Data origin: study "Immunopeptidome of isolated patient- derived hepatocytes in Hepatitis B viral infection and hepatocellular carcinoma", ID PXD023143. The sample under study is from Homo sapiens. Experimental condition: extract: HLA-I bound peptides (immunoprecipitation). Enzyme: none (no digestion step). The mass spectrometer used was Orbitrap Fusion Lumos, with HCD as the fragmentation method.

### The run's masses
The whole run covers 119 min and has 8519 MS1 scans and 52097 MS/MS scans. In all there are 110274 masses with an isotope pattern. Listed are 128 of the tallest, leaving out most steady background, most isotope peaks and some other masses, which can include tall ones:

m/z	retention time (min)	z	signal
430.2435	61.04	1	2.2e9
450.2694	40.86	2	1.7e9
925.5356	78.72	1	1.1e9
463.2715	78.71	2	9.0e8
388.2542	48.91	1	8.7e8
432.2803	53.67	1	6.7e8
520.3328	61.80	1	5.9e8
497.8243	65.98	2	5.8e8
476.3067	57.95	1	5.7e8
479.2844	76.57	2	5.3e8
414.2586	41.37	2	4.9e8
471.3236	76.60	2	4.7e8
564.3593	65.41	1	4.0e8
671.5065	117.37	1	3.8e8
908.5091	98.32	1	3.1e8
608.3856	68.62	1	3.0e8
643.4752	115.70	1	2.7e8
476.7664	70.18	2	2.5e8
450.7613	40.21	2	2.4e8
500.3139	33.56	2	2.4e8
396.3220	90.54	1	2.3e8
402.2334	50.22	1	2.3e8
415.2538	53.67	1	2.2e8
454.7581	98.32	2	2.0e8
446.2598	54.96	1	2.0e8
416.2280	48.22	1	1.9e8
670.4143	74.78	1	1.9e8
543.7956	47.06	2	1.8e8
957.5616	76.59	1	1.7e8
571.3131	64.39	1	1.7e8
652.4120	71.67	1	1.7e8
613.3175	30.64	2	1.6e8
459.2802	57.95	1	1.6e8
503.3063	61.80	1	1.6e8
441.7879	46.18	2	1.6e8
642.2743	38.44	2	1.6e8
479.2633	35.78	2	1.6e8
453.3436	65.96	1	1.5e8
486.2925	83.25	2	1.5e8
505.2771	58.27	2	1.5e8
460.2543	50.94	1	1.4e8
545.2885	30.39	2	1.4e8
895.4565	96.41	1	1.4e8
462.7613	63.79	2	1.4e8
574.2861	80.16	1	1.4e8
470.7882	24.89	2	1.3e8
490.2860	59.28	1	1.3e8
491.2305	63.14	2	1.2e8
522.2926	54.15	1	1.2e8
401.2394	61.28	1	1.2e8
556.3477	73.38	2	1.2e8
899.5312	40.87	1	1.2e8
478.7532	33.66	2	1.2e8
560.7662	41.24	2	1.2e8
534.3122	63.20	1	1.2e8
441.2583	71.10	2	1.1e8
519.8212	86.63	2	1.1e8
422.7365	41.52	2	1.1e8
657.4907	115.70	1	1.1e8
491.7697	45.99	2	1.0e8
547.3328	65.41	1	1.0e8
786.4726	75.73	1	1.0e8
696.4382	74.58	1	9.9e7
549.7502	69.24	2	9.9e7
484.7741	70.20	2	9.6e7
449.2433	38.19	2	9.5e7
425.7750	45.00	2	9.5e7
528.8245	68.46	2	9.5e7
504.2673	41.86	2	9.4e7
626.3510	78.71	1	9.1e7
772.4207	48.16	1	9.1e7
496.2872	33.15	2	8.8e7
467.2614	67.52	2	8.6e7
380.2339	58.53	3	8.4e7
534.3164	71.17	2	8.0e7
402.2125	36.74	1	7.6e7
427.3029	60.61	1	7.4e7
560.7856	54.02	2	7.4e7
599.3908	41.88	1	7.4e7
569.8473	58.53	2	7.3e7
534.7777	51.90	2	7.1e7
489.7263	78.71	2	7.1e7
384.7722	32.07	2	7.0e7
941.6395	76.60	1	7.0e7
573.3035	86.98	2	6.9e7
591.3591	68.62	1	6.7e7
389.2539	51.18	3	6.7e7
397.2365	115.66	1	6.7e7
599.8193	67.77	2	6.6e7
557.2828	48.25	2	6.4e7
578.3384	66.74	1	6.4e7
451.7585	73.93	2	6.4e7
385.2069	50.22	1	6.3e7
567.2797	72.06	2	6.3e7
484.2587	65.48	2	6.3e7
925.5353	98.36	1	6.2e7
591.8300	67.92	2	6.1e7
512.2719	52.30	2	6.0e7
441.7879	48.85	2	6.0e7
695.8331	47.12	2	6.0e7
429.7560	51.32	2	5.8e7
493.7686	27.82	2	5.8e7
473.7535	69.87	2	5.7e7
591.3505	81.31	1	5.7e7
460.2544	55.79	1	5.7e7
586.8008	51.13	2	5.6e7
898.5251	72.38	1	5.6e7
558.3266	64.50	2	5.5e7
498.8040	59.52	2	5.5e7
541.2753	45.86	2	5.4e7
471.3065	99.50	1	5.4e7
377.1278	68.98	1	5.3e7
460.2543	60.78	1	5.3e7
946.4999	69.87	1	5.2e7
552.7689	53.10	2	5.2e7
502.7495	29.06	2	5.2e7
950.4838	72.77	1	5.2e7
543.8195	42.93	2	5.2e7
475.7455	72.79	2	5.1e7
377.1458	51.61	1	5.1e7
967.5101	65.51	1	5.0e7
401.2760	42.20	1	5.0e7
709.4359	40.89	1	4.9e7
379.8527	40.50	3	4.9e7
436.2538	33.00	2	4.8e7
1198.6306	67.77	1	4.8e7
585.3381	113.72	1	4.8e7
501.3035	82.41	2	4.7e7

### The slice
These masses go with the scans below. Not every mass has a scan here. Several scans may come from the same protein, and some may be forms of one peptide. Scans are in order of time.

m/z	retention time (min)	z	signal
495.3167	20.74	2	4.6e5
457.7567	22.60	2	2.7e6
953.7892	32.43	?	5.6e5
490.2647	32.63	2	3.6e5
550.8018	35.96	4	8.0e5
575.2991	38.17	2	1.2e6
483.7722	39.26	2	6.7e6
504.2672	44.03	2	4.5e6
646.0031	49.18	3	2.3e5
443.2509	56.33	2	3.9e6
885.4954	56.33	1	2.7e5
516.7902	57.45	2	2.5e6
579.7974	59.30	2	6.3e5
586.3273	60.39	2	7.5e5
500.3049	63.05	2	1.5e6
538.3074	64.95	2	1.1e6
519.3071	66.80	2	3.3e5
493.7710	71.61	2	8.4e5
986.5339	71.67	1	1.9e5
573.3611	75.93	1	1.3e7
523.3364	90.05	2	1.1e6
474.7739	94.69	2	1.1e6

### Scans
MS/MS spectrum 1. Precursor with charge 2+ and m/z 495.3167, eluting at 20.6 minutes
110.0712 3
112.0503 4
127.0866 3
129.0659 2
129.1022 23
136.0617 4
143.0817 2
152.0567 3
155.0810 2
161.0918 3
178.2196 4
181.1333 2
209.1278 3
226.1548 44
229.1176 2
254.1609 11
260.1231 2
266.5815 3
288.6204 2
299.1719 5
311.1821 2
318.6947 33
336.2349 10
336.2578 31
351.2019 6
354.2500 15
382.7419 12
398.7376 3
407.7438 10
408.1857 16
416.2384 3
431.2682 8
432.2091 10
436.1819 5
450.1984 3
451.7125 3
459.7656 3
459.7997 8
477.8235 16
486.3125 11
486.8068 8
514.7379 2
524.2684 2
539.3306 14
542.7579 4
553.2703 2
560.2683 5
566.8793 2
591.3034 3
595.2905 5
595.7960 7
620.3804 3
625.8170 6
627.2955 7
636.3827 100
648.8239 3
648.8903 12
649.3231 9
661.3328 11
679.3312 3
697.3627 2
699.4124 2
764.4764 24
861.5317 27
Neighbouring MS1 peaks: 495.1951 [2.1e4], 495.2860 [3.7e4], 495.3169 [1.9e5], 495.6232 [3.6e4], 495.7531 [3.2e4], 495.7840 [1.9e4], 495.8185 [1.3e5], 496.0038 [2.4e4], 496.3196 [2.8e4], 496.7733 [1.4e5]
Peak assignments: y5 (539.3306); y6 (636.3827); y6 2+ (318.6947); y7 (764.4764); y7 2+ (382.7419); y8 (861.5317); y8 2+ (431.2682); b2 (226.1548); b3 (354.2500); b2-NH3 (209.1278); precursor-H2O 2+ (486.3125); precursor-NH3 2+ (486.8068)
Top hit: KPKPPPVRA
How sure: 0.99
Alternative assignments: none in contention
From: Calpain-7 (CAPN7, Q9Y6W3)

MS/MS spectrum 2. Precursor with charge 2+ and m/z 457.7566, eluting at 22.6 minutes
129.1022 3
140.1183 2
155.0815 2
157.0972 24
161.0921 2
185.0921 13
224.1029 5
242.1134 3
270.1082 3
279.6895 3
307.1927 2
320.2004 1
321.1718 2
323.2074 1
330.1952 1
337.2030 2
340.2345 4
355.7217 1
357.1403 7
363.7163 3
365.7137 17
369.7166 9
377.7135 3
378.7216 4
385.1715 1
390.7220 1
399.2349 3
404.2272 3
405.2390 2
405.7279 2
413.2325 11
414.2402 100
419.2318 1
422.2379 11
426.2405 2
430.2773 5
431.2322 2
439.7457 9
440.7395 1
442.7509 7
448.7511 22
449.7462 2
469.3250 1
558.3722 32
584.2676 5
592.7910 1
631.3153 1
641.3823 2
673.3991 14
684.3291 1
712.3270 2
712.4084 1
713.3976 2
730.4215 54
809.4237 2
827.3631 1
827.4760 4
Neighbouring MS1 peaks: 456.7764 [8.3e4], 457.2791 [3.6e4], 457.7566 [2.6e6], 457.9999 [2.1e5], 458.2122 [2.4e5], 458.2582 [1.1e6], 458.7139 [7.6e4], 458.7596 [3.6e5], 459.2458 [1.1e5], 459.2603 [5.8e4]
Peak assignments: y2 (161.0921); y4 (430.2773); y5 (558.3722); y5 2+ (279.6895); y6 (673.3991); y6 2+ (337.2030); y7 (730.4215); y7 2+ (365.7137); y8 (827.4760); y8 2+ (414.2402); b2 (185.0921); b3 (242.1134); b4 (357.1403); b6 2+ (321.1718); b7 2+ (377.7135); b8 2+ (413.2325); y7-H2O (712.4084); y7-NH3 (713.3976); y8-H2O 2+ (405.2390); y8-NH3 2+ (405.7279); b3-H2O (224.1029); b8-H2O 2+ (404.2272); a2 (157.0972); precursor-H2O 2+ (448.7511); internal-PG (155.0815); internal-PGD (270.1082); internal-KRLA (469.3250)
Top hit: SPGDKRLAA
How sure: 0.99
Alternative assignments: none in contention
From: Apolipoprotein B-100 (APOB, P04114)

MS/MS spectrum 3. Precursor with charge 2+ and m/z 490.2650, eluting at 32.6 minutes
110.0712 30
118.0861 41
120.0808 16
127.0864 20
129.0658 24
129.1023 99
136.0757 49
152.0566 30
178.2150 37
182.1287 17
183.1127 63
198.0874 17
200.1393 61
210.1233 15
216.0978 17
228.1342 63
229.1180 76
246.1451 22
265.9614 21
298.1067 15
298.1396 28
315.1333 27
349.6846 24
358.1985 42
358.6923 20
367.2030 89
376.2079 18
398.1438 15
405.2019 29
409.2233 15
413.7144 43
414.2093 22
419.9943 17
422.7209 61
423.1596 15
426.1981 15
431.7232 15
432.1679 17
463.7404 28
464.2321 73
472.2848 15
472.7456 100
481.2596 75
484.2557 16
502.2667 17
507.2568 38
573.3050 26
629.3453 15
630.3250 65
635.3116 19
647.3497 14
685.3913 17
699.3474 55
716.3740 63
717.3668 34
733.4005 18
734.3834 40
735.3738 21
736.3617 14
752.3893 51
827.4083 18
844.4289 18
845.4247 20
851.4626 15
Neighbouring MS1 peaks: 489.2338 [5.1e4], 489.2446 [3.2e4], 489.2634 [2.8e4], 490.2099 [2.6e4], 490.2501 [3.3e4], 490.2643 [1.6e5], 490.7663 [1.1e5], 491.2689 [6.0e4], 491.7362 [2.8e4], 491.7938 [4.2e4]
Peak assignments: y1 (118.0861); y2 (246.1451); y7 (752.3893); y8 (851.4626); b2 (228.1342); b6 (647.3497); b7 (734.3834); b8 2+ (431.7232); y2-NH3 (229.1180); y7-NH3 (735.3738); b2-H2O (210.1233); b4-NH3 (502.2667); b5-NH3 (573.3050); b6-H2O (629.3453); b6-NH3 (630.3250); b7-H2O (716.3740); b7-H2O 2+ (358.6923); b8-H2O (844.4289); b8-H2O 2+ (422.7209); a2 (200.1393); precursor-H2O 2+ (481.2596); internal-AG (129.0658); internal-SQ-H2O (198.0874); internal-SQ (216.0978); immonium Y (136.0757)
Top hit: QVKYAGSQV
How sure: 0.90
Alternative assignments: none in contention
From: von Willebrand factor (VWF, P04275)

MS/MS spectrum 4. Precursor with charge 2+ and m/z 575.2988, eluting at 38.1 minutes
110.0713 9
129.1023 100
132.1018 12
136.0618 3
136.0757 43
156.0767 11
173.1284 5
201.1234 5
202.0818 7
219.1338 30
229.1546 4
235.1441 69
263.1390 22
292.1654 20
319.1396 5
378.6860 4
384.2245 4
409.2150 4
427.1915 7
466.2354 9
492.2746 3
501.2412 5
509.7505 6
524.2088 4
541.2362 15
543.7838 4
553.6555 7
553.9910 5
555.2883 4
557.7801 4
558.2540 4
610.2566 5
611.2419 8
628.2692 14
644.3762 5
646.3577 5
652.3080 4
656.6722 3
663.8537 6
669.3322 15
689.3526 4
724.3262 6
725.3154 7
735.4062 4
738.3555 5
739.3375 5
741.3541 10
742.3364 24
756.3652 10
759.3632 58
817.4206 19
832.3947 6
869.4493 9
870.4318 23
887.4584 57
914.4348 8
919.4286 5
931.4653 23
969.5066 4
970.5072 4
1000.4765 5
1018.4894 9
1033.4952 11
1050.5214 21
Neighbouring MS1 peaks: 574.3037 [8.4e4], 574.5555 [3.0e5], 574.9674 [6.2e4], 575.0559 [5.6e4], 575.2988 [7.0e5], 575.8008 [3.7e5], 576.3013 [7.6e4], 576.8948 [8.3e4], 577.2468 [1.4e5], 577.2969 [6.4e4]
Peak assignments: y1 (132.1018); y2 (219.1338); y8 (759.3632); y9 (887.4584); y10 (1050.5214); b2 (263.1390); b6 (646.3577); b8 (817.4206); b8 2+ (409.2150); b9 (931.4653); b9 2+ (466.2354); b10 (1018.4894); b10 2+ (509.7505); y2-H2O (201.1234); y6-NH3 (558.2540); y8-H2O (741.3541); y8-NH3 (742.3364); y9-H2O (869.4493); y9-NH3 (870.4318); y10-NH3 (1033.4952); b9-NH3 (914.4348); b10-H2O (1000.4765); b10-NH3 2+ (501.2412); a2 (235.1441); internal-NS (202.0818); internal-YK (292.1654); internal-KPSA (384.2245); internal-PSAGN (427.1915); internal-PSAGNN (541.2362); immonium Y (136.0757)
Top hit: VYKPSAGNNSL
How sure: 0.99
Alternative assignments: none in contention
From: Beta-2-glycoprotein 1 (APOH, P02749)

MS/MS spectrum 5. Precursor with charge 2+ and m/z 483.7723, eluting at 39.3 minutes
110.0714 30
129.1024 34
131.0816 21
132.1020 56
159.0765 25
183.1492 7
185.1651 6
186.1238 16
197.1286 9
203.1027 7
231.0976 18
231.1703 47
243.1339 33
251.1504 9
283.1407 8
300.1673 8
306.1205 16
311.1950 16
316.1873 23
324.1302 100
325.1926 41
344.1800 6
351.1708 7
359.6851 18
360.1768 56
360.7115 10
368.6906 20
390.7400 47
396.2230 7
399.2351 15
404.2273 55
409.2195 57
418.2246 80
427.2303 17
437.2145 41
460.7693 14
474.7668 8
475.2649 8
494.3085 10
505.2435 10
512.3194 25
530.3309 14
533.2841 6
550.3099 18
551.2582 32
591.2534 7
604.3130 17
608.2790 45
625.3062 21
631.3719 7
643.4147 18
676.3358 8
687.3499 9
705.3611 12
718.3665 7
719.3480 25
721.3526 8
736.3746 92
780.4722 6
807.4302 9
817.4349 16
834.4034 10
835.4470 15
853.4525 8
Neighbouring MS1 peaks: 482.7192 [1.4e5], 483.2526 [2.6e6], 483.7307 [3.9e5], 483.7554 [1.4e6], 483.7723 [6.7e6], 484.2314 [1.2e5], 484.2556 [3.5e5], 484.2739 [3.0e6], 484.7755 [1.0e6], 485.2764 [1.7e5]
Peak assignments: y1 (132.1020); y2 (231.1703); y5 (530.3309); y6 (643.4147); y7 (780.4722); y7 2+ (390.7400); b3 (324.1302); b4 (437.2145); b5 (551.2582); b6 (608.2790); b7 (736.3746); b7 2+ (368.6906); b8 (835.4470); b8 2+ (418.2246); b3-H2O (306.1205); b6-NH3 (591.2534); b7-H2O (718.3665); b7-NH3 (719.3480); b7-H2O 2+ (359.6851); b7-NH3 2+ (360.1768); b8-H2O (817.4349); b8-H2O 2+ (409.2195); a2 (159.0765); precursor-H2O 2+ (474.7668); internal-GK (186.1238); internal-HL (251.1504); internal-NGK (300.1673); internal-NGKV (399.2351); immonium H (110.0714); precursor-H2O 2+ iso1 (475.2649)
Top hit: DAHLNGKVI
How sure: 0.99
Alternative assignments: none in contention
From: Apolipoprotein B-100 (APOB, P04114)
Probable second peptide in the scan: SAM(ox)KAVTEL/2 at m/z 483.25, with b5 (505.2435); b6 (604.3130); b7 (705.3611); y7 (807.4302); b8 (834.4034)

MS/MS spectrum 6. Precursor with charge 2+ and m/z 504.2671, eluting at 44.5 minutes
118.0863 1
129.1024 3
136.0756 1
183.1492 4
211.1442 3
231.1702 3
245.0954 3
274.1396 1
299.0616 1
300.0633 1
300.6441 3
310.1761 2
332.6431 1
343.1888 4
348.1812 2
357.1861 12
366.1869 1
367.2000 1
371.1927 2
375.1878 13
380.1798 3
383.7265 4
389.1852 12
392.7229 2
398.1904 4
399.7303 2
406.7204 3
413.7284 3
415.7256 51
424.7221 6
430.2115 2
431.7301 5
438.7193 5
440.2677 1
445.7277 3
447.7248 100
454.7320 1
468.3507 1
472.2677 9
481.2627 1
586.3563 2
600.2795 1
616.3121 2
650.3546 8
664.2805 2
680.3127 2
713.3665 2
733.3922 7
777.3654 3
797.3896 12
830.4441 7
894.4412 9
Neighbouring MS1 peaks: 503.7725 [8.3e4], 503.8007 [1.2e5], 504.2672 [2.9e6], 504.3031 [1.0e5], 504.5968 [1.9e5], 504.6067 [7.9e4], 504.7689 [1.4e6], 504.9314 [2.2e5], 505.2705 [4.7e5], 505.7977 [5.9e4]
Peak assignments: y1 (118.0863); y2 (231.1702); b4 (430.2115); b7 (777.3654); b7-CH4SO (713.3665); precursor-CH4SO 2+ (472.2677)
Top hit: MLANISM(ox)LV
How sure: 0.55
Alternative assignments: none in contention
From: Proton-coupled amino acid transporter 2 (SLC36A2, Q495M3), if the peptide is right

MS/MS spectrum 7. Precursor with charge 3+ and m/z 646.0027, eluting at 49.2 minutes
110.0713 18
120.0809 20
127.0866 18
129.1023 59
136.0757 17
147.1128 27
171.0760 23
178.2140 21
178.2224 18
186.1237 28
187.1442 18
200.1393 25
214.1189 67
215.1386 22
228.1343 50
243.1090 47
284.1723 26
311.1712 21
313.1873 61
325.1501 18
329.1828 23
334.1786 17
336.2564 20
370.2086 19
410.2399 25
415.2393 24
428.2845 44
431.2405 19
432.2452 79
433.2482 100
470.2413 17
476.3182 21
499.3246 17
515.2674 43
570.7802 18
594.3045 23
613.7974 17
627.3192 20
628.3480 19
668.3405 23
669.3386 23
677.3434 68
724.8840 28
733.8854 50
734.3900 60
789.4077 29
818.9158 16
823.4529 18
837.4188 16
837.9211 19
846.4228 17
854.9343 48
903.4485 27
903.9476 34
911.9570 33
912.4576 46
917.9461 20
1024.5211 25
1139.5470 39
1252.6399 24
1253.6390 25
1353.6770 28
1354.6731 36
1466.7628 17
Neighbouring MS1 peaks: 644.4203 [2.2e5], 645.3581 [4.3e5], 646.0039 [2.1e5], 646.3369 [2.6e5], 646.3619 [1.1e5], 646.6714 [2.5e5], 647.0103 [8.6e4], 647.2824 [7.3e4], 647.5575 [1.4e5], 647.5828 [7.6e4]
Peak assignments: y1 (147.1128); y2 (284.1723); y3 (431.2405); y4 (594.3045); y6 (823.4529); y8 (1024.5211); y9 (1139.5470); y10 (1252.6399); y11 (1353.6770); y11 2+ (677.3434); y12 (1466.7628); y12 2+ (733.8854); y14 2+ (854.9343); y15 2+ (911.9570); b2 (228.1343); y1-H2O (129.1023); y11-H2O 2+ (668.3405); y12-H2O 2+ (724.8840); y13-NH3 2+ (789.4077); y14-NH3 2+ (846.4228); y15-NH3 2+ (903.4485); b3-NH3 (325.1501); a2 (200.1393); immonium H (110.0713); immonium F (120.0809); immonium Y (136.0757); y12 2+ iso1 (734.3900); y15-NH3 2+ iso1 (903.9476); y15 2+ iso1 (912.4576); y10 iso1 (1253.6390); y11 iso1 (1354.6731)
Top hit: INNQLTLDSNTKYFHK
How sure: 0.99
Alternative assignments: none in contention
From: Apolipoprotein B-100 (APOB, P04114)

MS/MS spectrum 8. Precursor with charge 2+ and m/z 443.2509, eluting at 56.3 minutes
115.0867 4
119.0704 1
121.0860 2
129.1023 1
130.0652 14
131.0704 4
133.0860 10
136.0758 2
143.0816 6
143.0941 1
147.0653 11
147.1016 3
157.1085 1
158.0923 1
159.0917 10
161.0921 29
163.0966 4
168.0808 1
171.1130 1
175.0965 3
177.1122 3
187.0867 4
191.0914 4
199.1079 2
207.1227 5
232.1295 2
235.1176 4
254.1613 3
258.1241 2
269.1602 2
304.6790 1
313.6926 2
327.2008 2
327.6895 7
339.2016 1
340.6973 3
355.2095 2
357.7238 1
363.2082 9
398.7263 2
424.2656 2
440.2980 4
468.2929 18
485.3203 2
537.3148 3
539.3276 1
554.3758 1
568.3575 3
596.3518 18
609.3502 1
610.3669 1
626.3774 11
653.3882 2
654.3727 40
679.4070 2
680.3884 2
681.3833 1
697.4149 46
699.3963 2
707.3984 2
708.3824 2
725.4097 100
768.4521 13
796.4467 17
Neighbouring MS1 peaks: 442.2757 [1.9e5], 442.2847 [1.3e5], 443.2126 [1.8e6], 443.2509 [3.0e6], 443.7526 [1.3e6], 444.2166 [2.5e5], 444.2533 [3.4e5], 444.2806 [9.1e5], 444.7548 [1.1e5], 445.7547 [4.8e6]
Peak assignments: y2 (161.0921); y3 (232.1295); b2 (254.1613); b3 (355.2095); b4 (468.2929); b5 (654.3727); b5 2+ (327.6895); b6 (725.4097); b6 2+ (363.2082); b7 (796.4467); b7 2+ (398.7263); y2-H2O (143.0816); b6-H2O (707.3984); b6-NH3 (708.3824); a4 (440.2980); a5 (626.3774); a6 (697.4149); a7 (768.4521); internal-PT-CO (171.1130); internal-PT (199.1079); internal-WA (258.1241); immonium W (159.0917)
Top hit: RPTLWAAA
How sure: 0.99
Alternative assignments: none in contention
From: Insulin-like growth factor-binding protein 3 (IGFBP3, P17936)

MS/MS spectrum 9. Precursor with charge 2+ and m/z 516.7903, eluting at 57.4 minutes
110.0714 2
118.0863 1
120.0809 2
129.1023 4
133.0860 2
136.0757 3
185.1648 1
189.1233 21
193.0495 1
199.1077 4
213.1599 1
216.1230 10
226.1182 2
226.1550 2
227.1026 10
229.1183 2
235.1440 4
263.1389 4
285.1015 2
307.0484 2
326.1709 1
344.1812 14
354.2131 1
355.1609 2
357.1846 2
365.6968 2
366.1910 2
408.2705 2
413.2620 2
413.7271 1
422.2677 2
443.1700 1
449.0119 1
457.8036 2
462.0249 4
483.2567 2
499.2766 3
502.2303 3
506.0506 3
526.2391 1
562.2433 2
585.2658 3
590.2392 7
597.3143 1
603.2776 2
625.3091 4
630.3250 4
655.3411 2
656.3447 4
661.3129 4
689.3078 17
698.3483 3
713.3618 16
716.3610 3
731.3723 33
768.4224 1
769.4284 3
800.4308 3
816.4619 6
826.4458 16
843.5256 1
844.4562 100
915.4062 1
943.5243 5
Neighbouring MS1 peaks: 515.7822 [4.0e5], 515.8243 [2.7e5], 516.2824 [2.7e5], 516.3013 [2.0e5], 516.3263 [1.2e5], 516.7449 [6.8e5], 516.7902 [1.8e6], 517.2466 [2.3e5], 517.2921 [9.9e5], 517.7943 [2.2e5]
Peak assignments: y2 (189.1233); b2 (226.1550); b3 (354.2131); b4 (483.2567); b5 (630.3250); b6 (731.3723); b6 2+ (366.1910); b7 (844.4562); b8 (943.5243); b6-H2O (713.3618); b6-H2O 2+ (357.1846); b7-H2O (826.4458); b7-H2O 2+ (413.7271); a7 (816.4619); internal-IV-CO (185.1648); internal-IV (213.1599); internal-PQ (226.1182); internal-PQE (355.1609); internal-PQEF (502.2303); internal-PQEFT (603.2776); internal-PQEFTI (716.3610); immonium F (120.0809)
Top hit: KPQEFTIVA
How sure: 0.99
Alternative assignments: none in contention
From: Apolipoprotein B-100 (APOB, P04114)

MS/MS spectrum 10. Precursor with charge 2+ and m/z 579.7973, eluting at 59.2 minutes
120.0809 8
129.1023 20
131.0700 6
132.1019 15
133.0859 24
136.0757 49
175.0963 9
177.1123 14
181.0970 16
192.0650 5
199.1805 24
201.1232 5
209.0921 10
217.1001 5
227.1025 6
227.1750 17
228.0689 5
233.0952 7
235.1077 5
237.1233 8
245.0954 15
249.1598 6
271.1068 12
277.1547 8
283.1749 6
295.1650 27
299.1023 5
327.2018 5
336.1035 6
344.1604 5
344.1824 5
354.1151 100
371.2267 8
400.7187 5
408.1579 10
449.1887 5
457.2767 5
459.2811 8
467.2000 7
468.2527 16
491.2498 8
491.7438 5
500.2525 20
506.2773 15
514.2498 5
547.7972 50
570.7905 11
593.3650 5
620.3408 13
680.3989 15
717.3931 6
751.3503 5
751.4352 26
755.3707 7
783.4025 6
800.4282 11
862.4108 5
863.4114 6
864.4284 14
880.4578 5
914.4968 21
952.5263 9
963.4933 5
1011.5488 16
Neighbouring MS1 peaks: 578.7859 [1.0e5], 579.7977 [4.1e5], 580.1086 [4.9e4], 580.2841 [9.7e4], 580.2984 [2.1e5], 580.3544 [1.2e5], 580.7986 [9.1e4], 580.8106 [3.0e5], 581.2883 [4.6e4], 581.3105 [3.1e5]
Peak assignments: y1 (132.1019); y2 (295.1650); y5 (593.3650); y6 (680.3989); y7 (751.4352); y8 (914.4968); y9 (1011.5488); y9 2+ (506.2773); b2 (245.0954); b3 (408.1579); b7 (751.3503); b8 (864.4284); b9 2+ (514.2498); y2-H2O (277.1547); b2-CH4SO (181.0970); b3-CH4SO (344.1604); b8-CH4SO (800.4282); b9-CH4SO (963.4933); a2 (217.1001); precursor-CH4SO 2+ (547.7972); precursor-H2O 2+ (570.7905); immonium Y (136.0757)
Top hit: M(ox)PYASKGLYL
How sure: 0.99
Alternative assignments: none in contention
From: von Willebrand factor (VWF, P04275)

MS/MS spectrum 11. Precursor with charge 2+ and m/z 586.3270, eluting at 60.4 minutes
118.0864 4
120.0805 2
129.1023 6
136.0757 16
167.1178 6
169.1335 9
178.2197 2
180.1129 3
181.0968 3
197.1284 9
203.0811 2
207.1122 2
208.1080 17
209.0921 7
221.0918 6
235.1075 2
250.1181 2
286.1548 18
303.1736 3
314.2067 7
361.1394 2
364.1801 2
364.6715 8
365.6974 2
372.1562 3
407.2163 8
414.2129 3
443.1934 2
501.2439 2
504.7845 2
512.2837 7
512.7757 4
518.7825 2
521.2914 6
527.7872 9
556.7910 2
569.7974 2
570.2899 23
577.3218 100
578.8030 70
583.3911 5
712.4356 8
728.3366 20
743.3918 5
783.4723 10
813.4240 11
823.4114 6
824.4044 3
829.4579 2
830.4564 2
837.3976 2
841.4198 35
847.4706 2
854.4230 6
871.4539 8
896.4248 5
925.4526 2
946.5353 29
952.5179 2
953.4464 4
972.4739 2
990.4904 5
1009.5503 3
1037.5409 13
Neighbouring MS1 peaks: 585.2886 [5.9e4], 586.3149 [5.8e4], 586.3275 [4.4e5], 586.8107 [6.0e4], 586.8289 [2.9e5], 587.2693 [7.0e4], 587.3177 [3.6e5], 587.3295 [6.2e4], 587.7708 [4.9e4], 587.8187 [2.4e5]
Peak assignments: y1 (118.0864); y3 (314.2067); y5 (583.3911); y6 (712.4356); y7 (783.4723); y8 (946.5353); b9 2+ (527.7872); b2-H2O (208.1080); b2-NH3 (209.0921); b3-NH3 (372.1562); b4-NH3 (443.1934); b6-NH3 (728.3366); b6-H2O 2+ (364.1801); b6-NH3 2+ (364.6715); b7-NH3 (841.4198); b9-NH3 (1037.5409); b9-H2O 2+ (518.7825); precursor-H2O 2+ (577.3218); internal-PV-CO (169.1335); internal-PV (197.1284); internal-YA-CO (207.1122); internal-YA (235.1075); immonium Y (136.0757)
Top hit: QPYAERIPVV
How sure: 0.99
Alternative assignments: none in contention
From: Transmembrane protease serine 6 (TMPRSS6, Q8IU80)

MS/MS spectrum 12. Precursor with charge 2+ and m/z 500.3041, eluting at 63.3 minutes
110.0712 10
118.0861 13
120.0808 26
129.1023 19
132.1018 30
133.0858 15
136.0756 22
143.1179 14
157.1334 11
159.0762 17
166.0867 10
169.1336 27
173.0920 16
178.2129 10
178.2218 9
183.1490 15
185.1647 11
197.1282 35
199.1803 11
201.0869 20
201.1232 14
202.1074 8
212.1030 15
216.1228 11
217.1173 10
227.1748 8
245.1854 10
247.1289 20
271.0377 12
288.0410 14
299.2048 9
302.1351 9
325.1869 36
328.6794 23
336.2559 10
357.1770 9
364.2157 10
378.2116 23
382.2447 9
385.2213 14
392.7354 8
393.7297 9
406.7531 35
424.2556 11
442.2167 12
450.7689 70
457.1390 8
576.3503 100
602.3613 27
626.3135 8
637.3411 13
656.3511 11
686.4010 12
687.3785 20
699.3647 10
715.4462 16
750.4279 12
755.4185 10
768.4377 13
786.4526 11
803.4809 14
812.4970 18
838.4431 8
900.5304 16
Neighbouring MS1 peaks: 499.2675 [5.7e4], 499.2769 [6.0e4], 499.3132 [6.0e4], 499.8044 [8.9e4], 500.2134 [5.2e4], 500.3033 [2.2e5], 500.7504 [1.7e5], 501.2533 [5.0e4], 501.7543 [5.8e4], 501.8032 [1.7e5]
Peak assignments: y1 (132.1018); y2 (245.1854); y3 (382.2447); y5 (576.3503); y7 (803.4809); y8 (900.5304); y8 2+ (450.7689); b2 (197.1282); b4 (424.2556); b7 (755.4185); b7 2+ (378.2116); y2-H2O (227.1748); y6-NH3 (687.3785); y7-NH3 (786.4526); y7-NH3 2+ (393.7297); a2 (169.1336); internal-PVQ (325.1869); internal-PVQPPH (656.3511); immonium H (110.0712)
Top hit: VPVQPPHLI
How sure: 0.99
Alternative assignments: none in contention
From: Peroxisomal membrane protein PEX14 (PEX14, O75381)

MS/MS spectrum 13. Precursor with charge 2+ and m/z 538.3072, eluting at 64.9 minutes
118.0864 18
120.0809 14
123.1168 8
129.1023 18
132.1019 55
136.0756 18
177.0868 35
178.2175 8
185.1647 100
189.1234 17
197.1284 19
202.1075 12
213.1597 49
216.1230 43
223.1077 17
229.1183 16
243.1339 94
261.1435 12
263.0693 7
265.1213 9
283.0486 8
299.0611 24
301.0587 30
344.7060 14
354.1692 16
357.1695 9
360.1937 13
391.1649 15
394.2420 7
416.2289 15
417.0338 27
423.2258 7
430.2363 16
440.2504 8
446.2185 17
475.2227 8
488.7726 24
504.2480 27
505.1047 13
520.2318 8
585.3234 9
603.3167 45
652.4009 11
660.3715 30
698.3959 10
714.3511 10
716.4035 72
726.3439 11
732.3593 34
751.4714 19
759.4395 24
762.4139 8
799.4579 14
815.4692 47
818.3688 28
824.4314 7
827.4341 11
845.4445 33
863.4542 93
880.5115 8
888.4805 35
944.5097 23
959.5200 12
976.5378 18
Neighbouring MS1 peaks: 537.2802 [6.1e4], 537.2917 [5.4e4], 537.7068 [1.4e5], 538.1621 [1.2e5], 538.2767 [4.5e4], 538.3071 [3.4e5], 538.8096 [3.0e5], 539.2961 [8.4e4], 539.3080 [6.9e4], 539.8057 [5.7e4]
Peak assignments: y1 (132.1019); y2 (261.1435); y7 (863.4542); y8 (976.5378); y8 2+ (488.7726); b2 (213.1597); b3 (360.1937); b4 (475.2227); b5 (603.3167); b6 (716.4035); b7 (815.4692); b8 (944.5097); y2-H2O (243.1339); y7-CH4SO (799.4579); y7-H2O (845.4445); y7-H2O 2+ (423.2258); y8-NH3 (959.5200); b6-CH4SO (652.4009); b6-H2O (698.3959); b7-CH4SO (751.4714); b8-CH4SO (880.5115); a2 (185.1647); internal-VE (229.1183); internal-M(ox)D (263.0693); internal-M(ox)DK (391.1649); internal-LM(ox)DK (504.2480)
Top hit: VLM(ox)DKLVEL
How sure: 0.99
Alternative assignments: none in contention
From: Apolipoprotein B-100 (APOB, P04114)

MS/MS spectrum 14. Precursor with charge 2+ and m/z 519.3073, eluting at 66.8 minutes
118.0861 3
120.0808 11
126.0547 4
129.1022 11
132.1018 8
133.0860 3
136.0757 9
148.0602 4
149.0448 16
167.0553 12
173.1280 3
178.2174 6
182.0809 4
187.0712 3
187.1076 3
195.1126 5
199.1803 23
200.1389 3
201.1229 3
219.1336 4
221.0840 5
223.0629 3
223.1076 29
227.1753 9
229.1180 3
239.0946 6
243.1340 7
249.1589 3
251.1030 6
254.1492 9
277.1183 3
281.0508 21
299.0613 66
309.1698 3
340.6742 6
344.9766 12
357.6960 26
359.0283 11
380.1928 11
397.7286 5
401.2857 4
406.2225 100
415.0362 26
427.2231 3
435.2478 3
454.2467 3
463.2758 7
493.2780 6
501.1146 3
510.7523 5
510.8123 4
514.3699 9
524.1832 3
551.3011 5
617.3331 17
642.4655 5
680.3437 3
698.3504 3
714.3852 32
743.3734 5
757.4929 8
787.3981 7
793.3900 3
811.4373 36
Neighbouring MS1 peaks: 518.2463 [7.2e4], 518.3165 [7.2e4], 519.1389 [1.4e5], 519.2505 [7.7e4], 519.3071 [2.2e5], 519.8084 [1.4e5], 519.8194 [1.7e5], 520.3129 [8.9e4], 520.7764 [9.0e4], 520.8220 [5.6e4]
Peak assignments: nothing assigned
Top hit: unidentified

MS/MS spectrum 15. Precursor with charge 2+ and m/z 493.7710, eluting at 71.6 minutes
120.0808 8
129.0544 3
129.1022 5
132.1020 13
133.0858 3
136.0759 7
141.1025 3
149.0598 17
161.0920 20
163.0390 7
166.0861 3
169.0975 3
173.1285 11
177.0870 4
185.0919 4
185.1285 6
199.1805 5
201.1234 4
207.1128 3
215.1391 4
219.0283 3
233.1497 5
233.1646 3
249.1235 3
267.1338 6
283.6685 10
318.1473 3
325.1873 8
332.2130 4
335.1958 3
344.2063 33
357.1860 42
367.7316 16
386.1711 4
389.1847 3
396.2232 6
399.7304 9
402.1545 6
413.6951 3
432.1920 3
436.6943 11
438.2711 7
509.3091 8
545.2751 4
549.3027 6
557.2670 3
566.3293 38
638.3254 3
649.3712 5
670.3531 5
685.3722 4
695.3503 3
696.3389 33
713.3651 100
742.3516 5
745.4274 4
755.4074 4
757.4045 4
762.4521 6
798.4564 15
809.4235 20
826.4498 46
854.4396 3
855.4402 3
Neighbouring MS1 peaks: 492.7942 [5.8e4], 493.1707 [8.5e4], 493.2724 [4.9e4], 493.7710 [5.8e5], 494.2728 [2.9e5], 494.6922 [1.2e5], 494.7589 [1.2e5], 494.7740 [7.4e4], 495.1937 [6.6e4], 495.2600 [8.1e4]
Peak assignments: y2 (161.0920); b2 (169.0975); b4 (396.2232); b5 (509.3091); b6 (566.3293); b7 (713.3651); b8 (826.4498); b6-NH3 (549.3027); b7-CH4SO (649.3712); b7-H2O (695.3503); b7-NH3 (696.3389); b8-CH4SO (762.4521); b8-NH3 (809.4235); a2 (141.1025); a7 (685.3722); a8 (798.4564); internal-IA (185.1285); internal-LGM(ox) (318.1473); internal-PLN (325.1873); internal-GM(ox)IA (389.1847); internal-NLGM(ox) (432.1920); internal-PLNL (438.2711)
Top hit: APLNLGM(ox)IAA
How sure: 0.99
Alternative assignments: none in contention
From: U5 small nuclear ribonucleoprotein 200 kDa helicase (SNRNP200, O75643)

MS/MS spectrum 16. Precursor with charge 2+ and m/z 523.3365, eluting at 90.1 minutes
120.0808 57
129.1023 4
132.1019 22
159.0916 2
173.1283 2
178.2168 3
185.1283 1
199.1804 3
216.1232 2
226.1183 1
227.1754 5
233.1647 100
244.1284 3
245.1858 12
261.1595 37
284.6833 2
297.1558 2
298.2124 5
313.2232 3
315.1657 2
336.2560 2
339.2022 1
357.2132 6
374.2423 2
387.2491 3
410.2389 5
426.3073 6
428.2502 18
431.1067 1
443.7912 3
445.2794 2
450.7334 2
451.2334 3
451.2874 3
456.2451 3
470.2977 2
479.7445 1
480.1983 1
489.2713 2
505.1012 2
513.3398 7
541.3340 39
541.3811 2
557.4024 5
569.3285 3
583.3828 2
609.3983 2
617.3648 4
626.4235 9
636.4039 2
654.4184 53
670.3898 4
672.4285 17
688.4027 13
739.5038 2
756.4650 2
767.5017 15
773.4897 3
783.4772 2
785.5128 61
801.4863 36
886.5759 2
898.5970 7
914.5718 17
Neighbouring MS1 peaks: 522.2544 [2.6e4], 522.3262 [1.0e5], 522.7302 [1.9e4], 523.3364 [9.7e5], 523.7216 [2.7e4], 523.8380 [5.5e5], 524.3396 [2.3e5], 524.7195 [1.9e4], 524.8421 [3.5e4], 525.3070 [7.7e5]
Peak assignments: y1 (132.1019); y2 (245.1858); y5 (557.4024); y6 (672.4285); y7 (785.5128); y8 (898.5970); b2 (261.1595); b3 (374.2423); b4 (489.2713); b5 (617.3648); b6 (688.4027); b7 (801.4863); b8 (914.5718); y2-H2O (227.1754); y6-H2O (654.4184); y7-H2O (767.5017); b6-H2O (670.3898); b7-H2O (783.4772); a2 (233.1647); a7 (773.4897); a8 (886.5759); internal-AL (185.1283); internal-DK (244.1284); internal-ALL (298.2124); internal-KAL (313.2232); internal-DKA (315.1657); internal-LDK (357.2132); internal-KALL (426.3073); internal-LDKA (428.2502); internal-LLDK (470.2977); immonium F (120.0808)
Top hit: FLLDKALLI
How sure: 0.99
Alternative assignments: none in contention
From: Proto-oncogene vav (VAV1, P15498)

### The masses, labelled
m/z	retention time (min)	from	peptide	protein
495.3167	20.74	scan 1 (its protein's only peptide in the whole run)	KPKPPPVRA	CAPN7 (rests on one peptide)
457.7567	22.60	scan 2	SPGDKRLAA	APOB
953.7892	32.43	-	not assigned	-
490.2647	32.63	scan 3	QVKYAGSQV	VWF
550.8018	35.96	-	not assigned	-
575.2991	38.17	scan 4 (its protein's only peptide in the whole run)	VYKPSAGNNSL	APOH (rests on one peptide)
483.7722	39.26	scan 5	DAHLNGKVI	APOB
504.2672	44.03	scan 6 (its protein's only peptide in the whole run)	MLANISM(ox)LV (uncertain)	SLC36A2, if the peptide is right (rests on one peptide)
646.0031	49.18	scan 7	INNQLTLDSNTKYFHK	APOB
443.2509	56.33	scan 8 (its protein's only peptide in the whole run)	RPTLWAAA	IGFBP3 (rests on one peptide)
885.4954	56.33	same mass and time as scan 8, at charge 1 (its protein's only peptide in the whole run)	RPTLWAAA	IGFBP3 (rests on one peptide)
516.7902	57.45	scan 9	KPQEFTIVA	APOB
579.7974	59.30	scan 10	M(ox)PYASKGLYL	VWF
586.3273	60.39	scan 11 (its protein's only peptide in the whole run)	QPYAERIPVV	TMPRSS6 (rests on one peptide)
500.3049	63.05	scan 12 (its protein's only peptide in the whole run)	VPVQPPHLI	PEX14 (rests on one peptide)
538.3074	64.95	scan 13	VLM(ox)DKLVEL	APOB
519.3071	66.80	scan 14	not assigned	-
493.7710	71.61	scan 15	APLNLGM(ox)IAA	SNRNP200
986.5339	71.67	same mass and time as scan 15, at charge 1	APLNLGM(ox)IAA	SNRNP200
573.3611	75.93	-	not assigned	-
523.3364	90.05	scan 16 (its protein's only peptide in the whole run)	FLLDKALLI	VAV1 (rests on one peptide)
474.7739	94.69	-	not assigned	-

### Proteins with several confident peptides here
- Scans 2, 5, 7, 9 and 13: 5 peptides of Apolipoprotein B-100 (APOB, P04114). These scans cover residues 553-561, 2048-2056, 2356-2364, 2877-2892 and 3022-3030 of its 4563 residues.
- Scans 3 and 10: 2 peptides of von Willebrand factor (VWF, P04275). These scans cover residues 111-120 and 1346-1354 of its 2813 residues.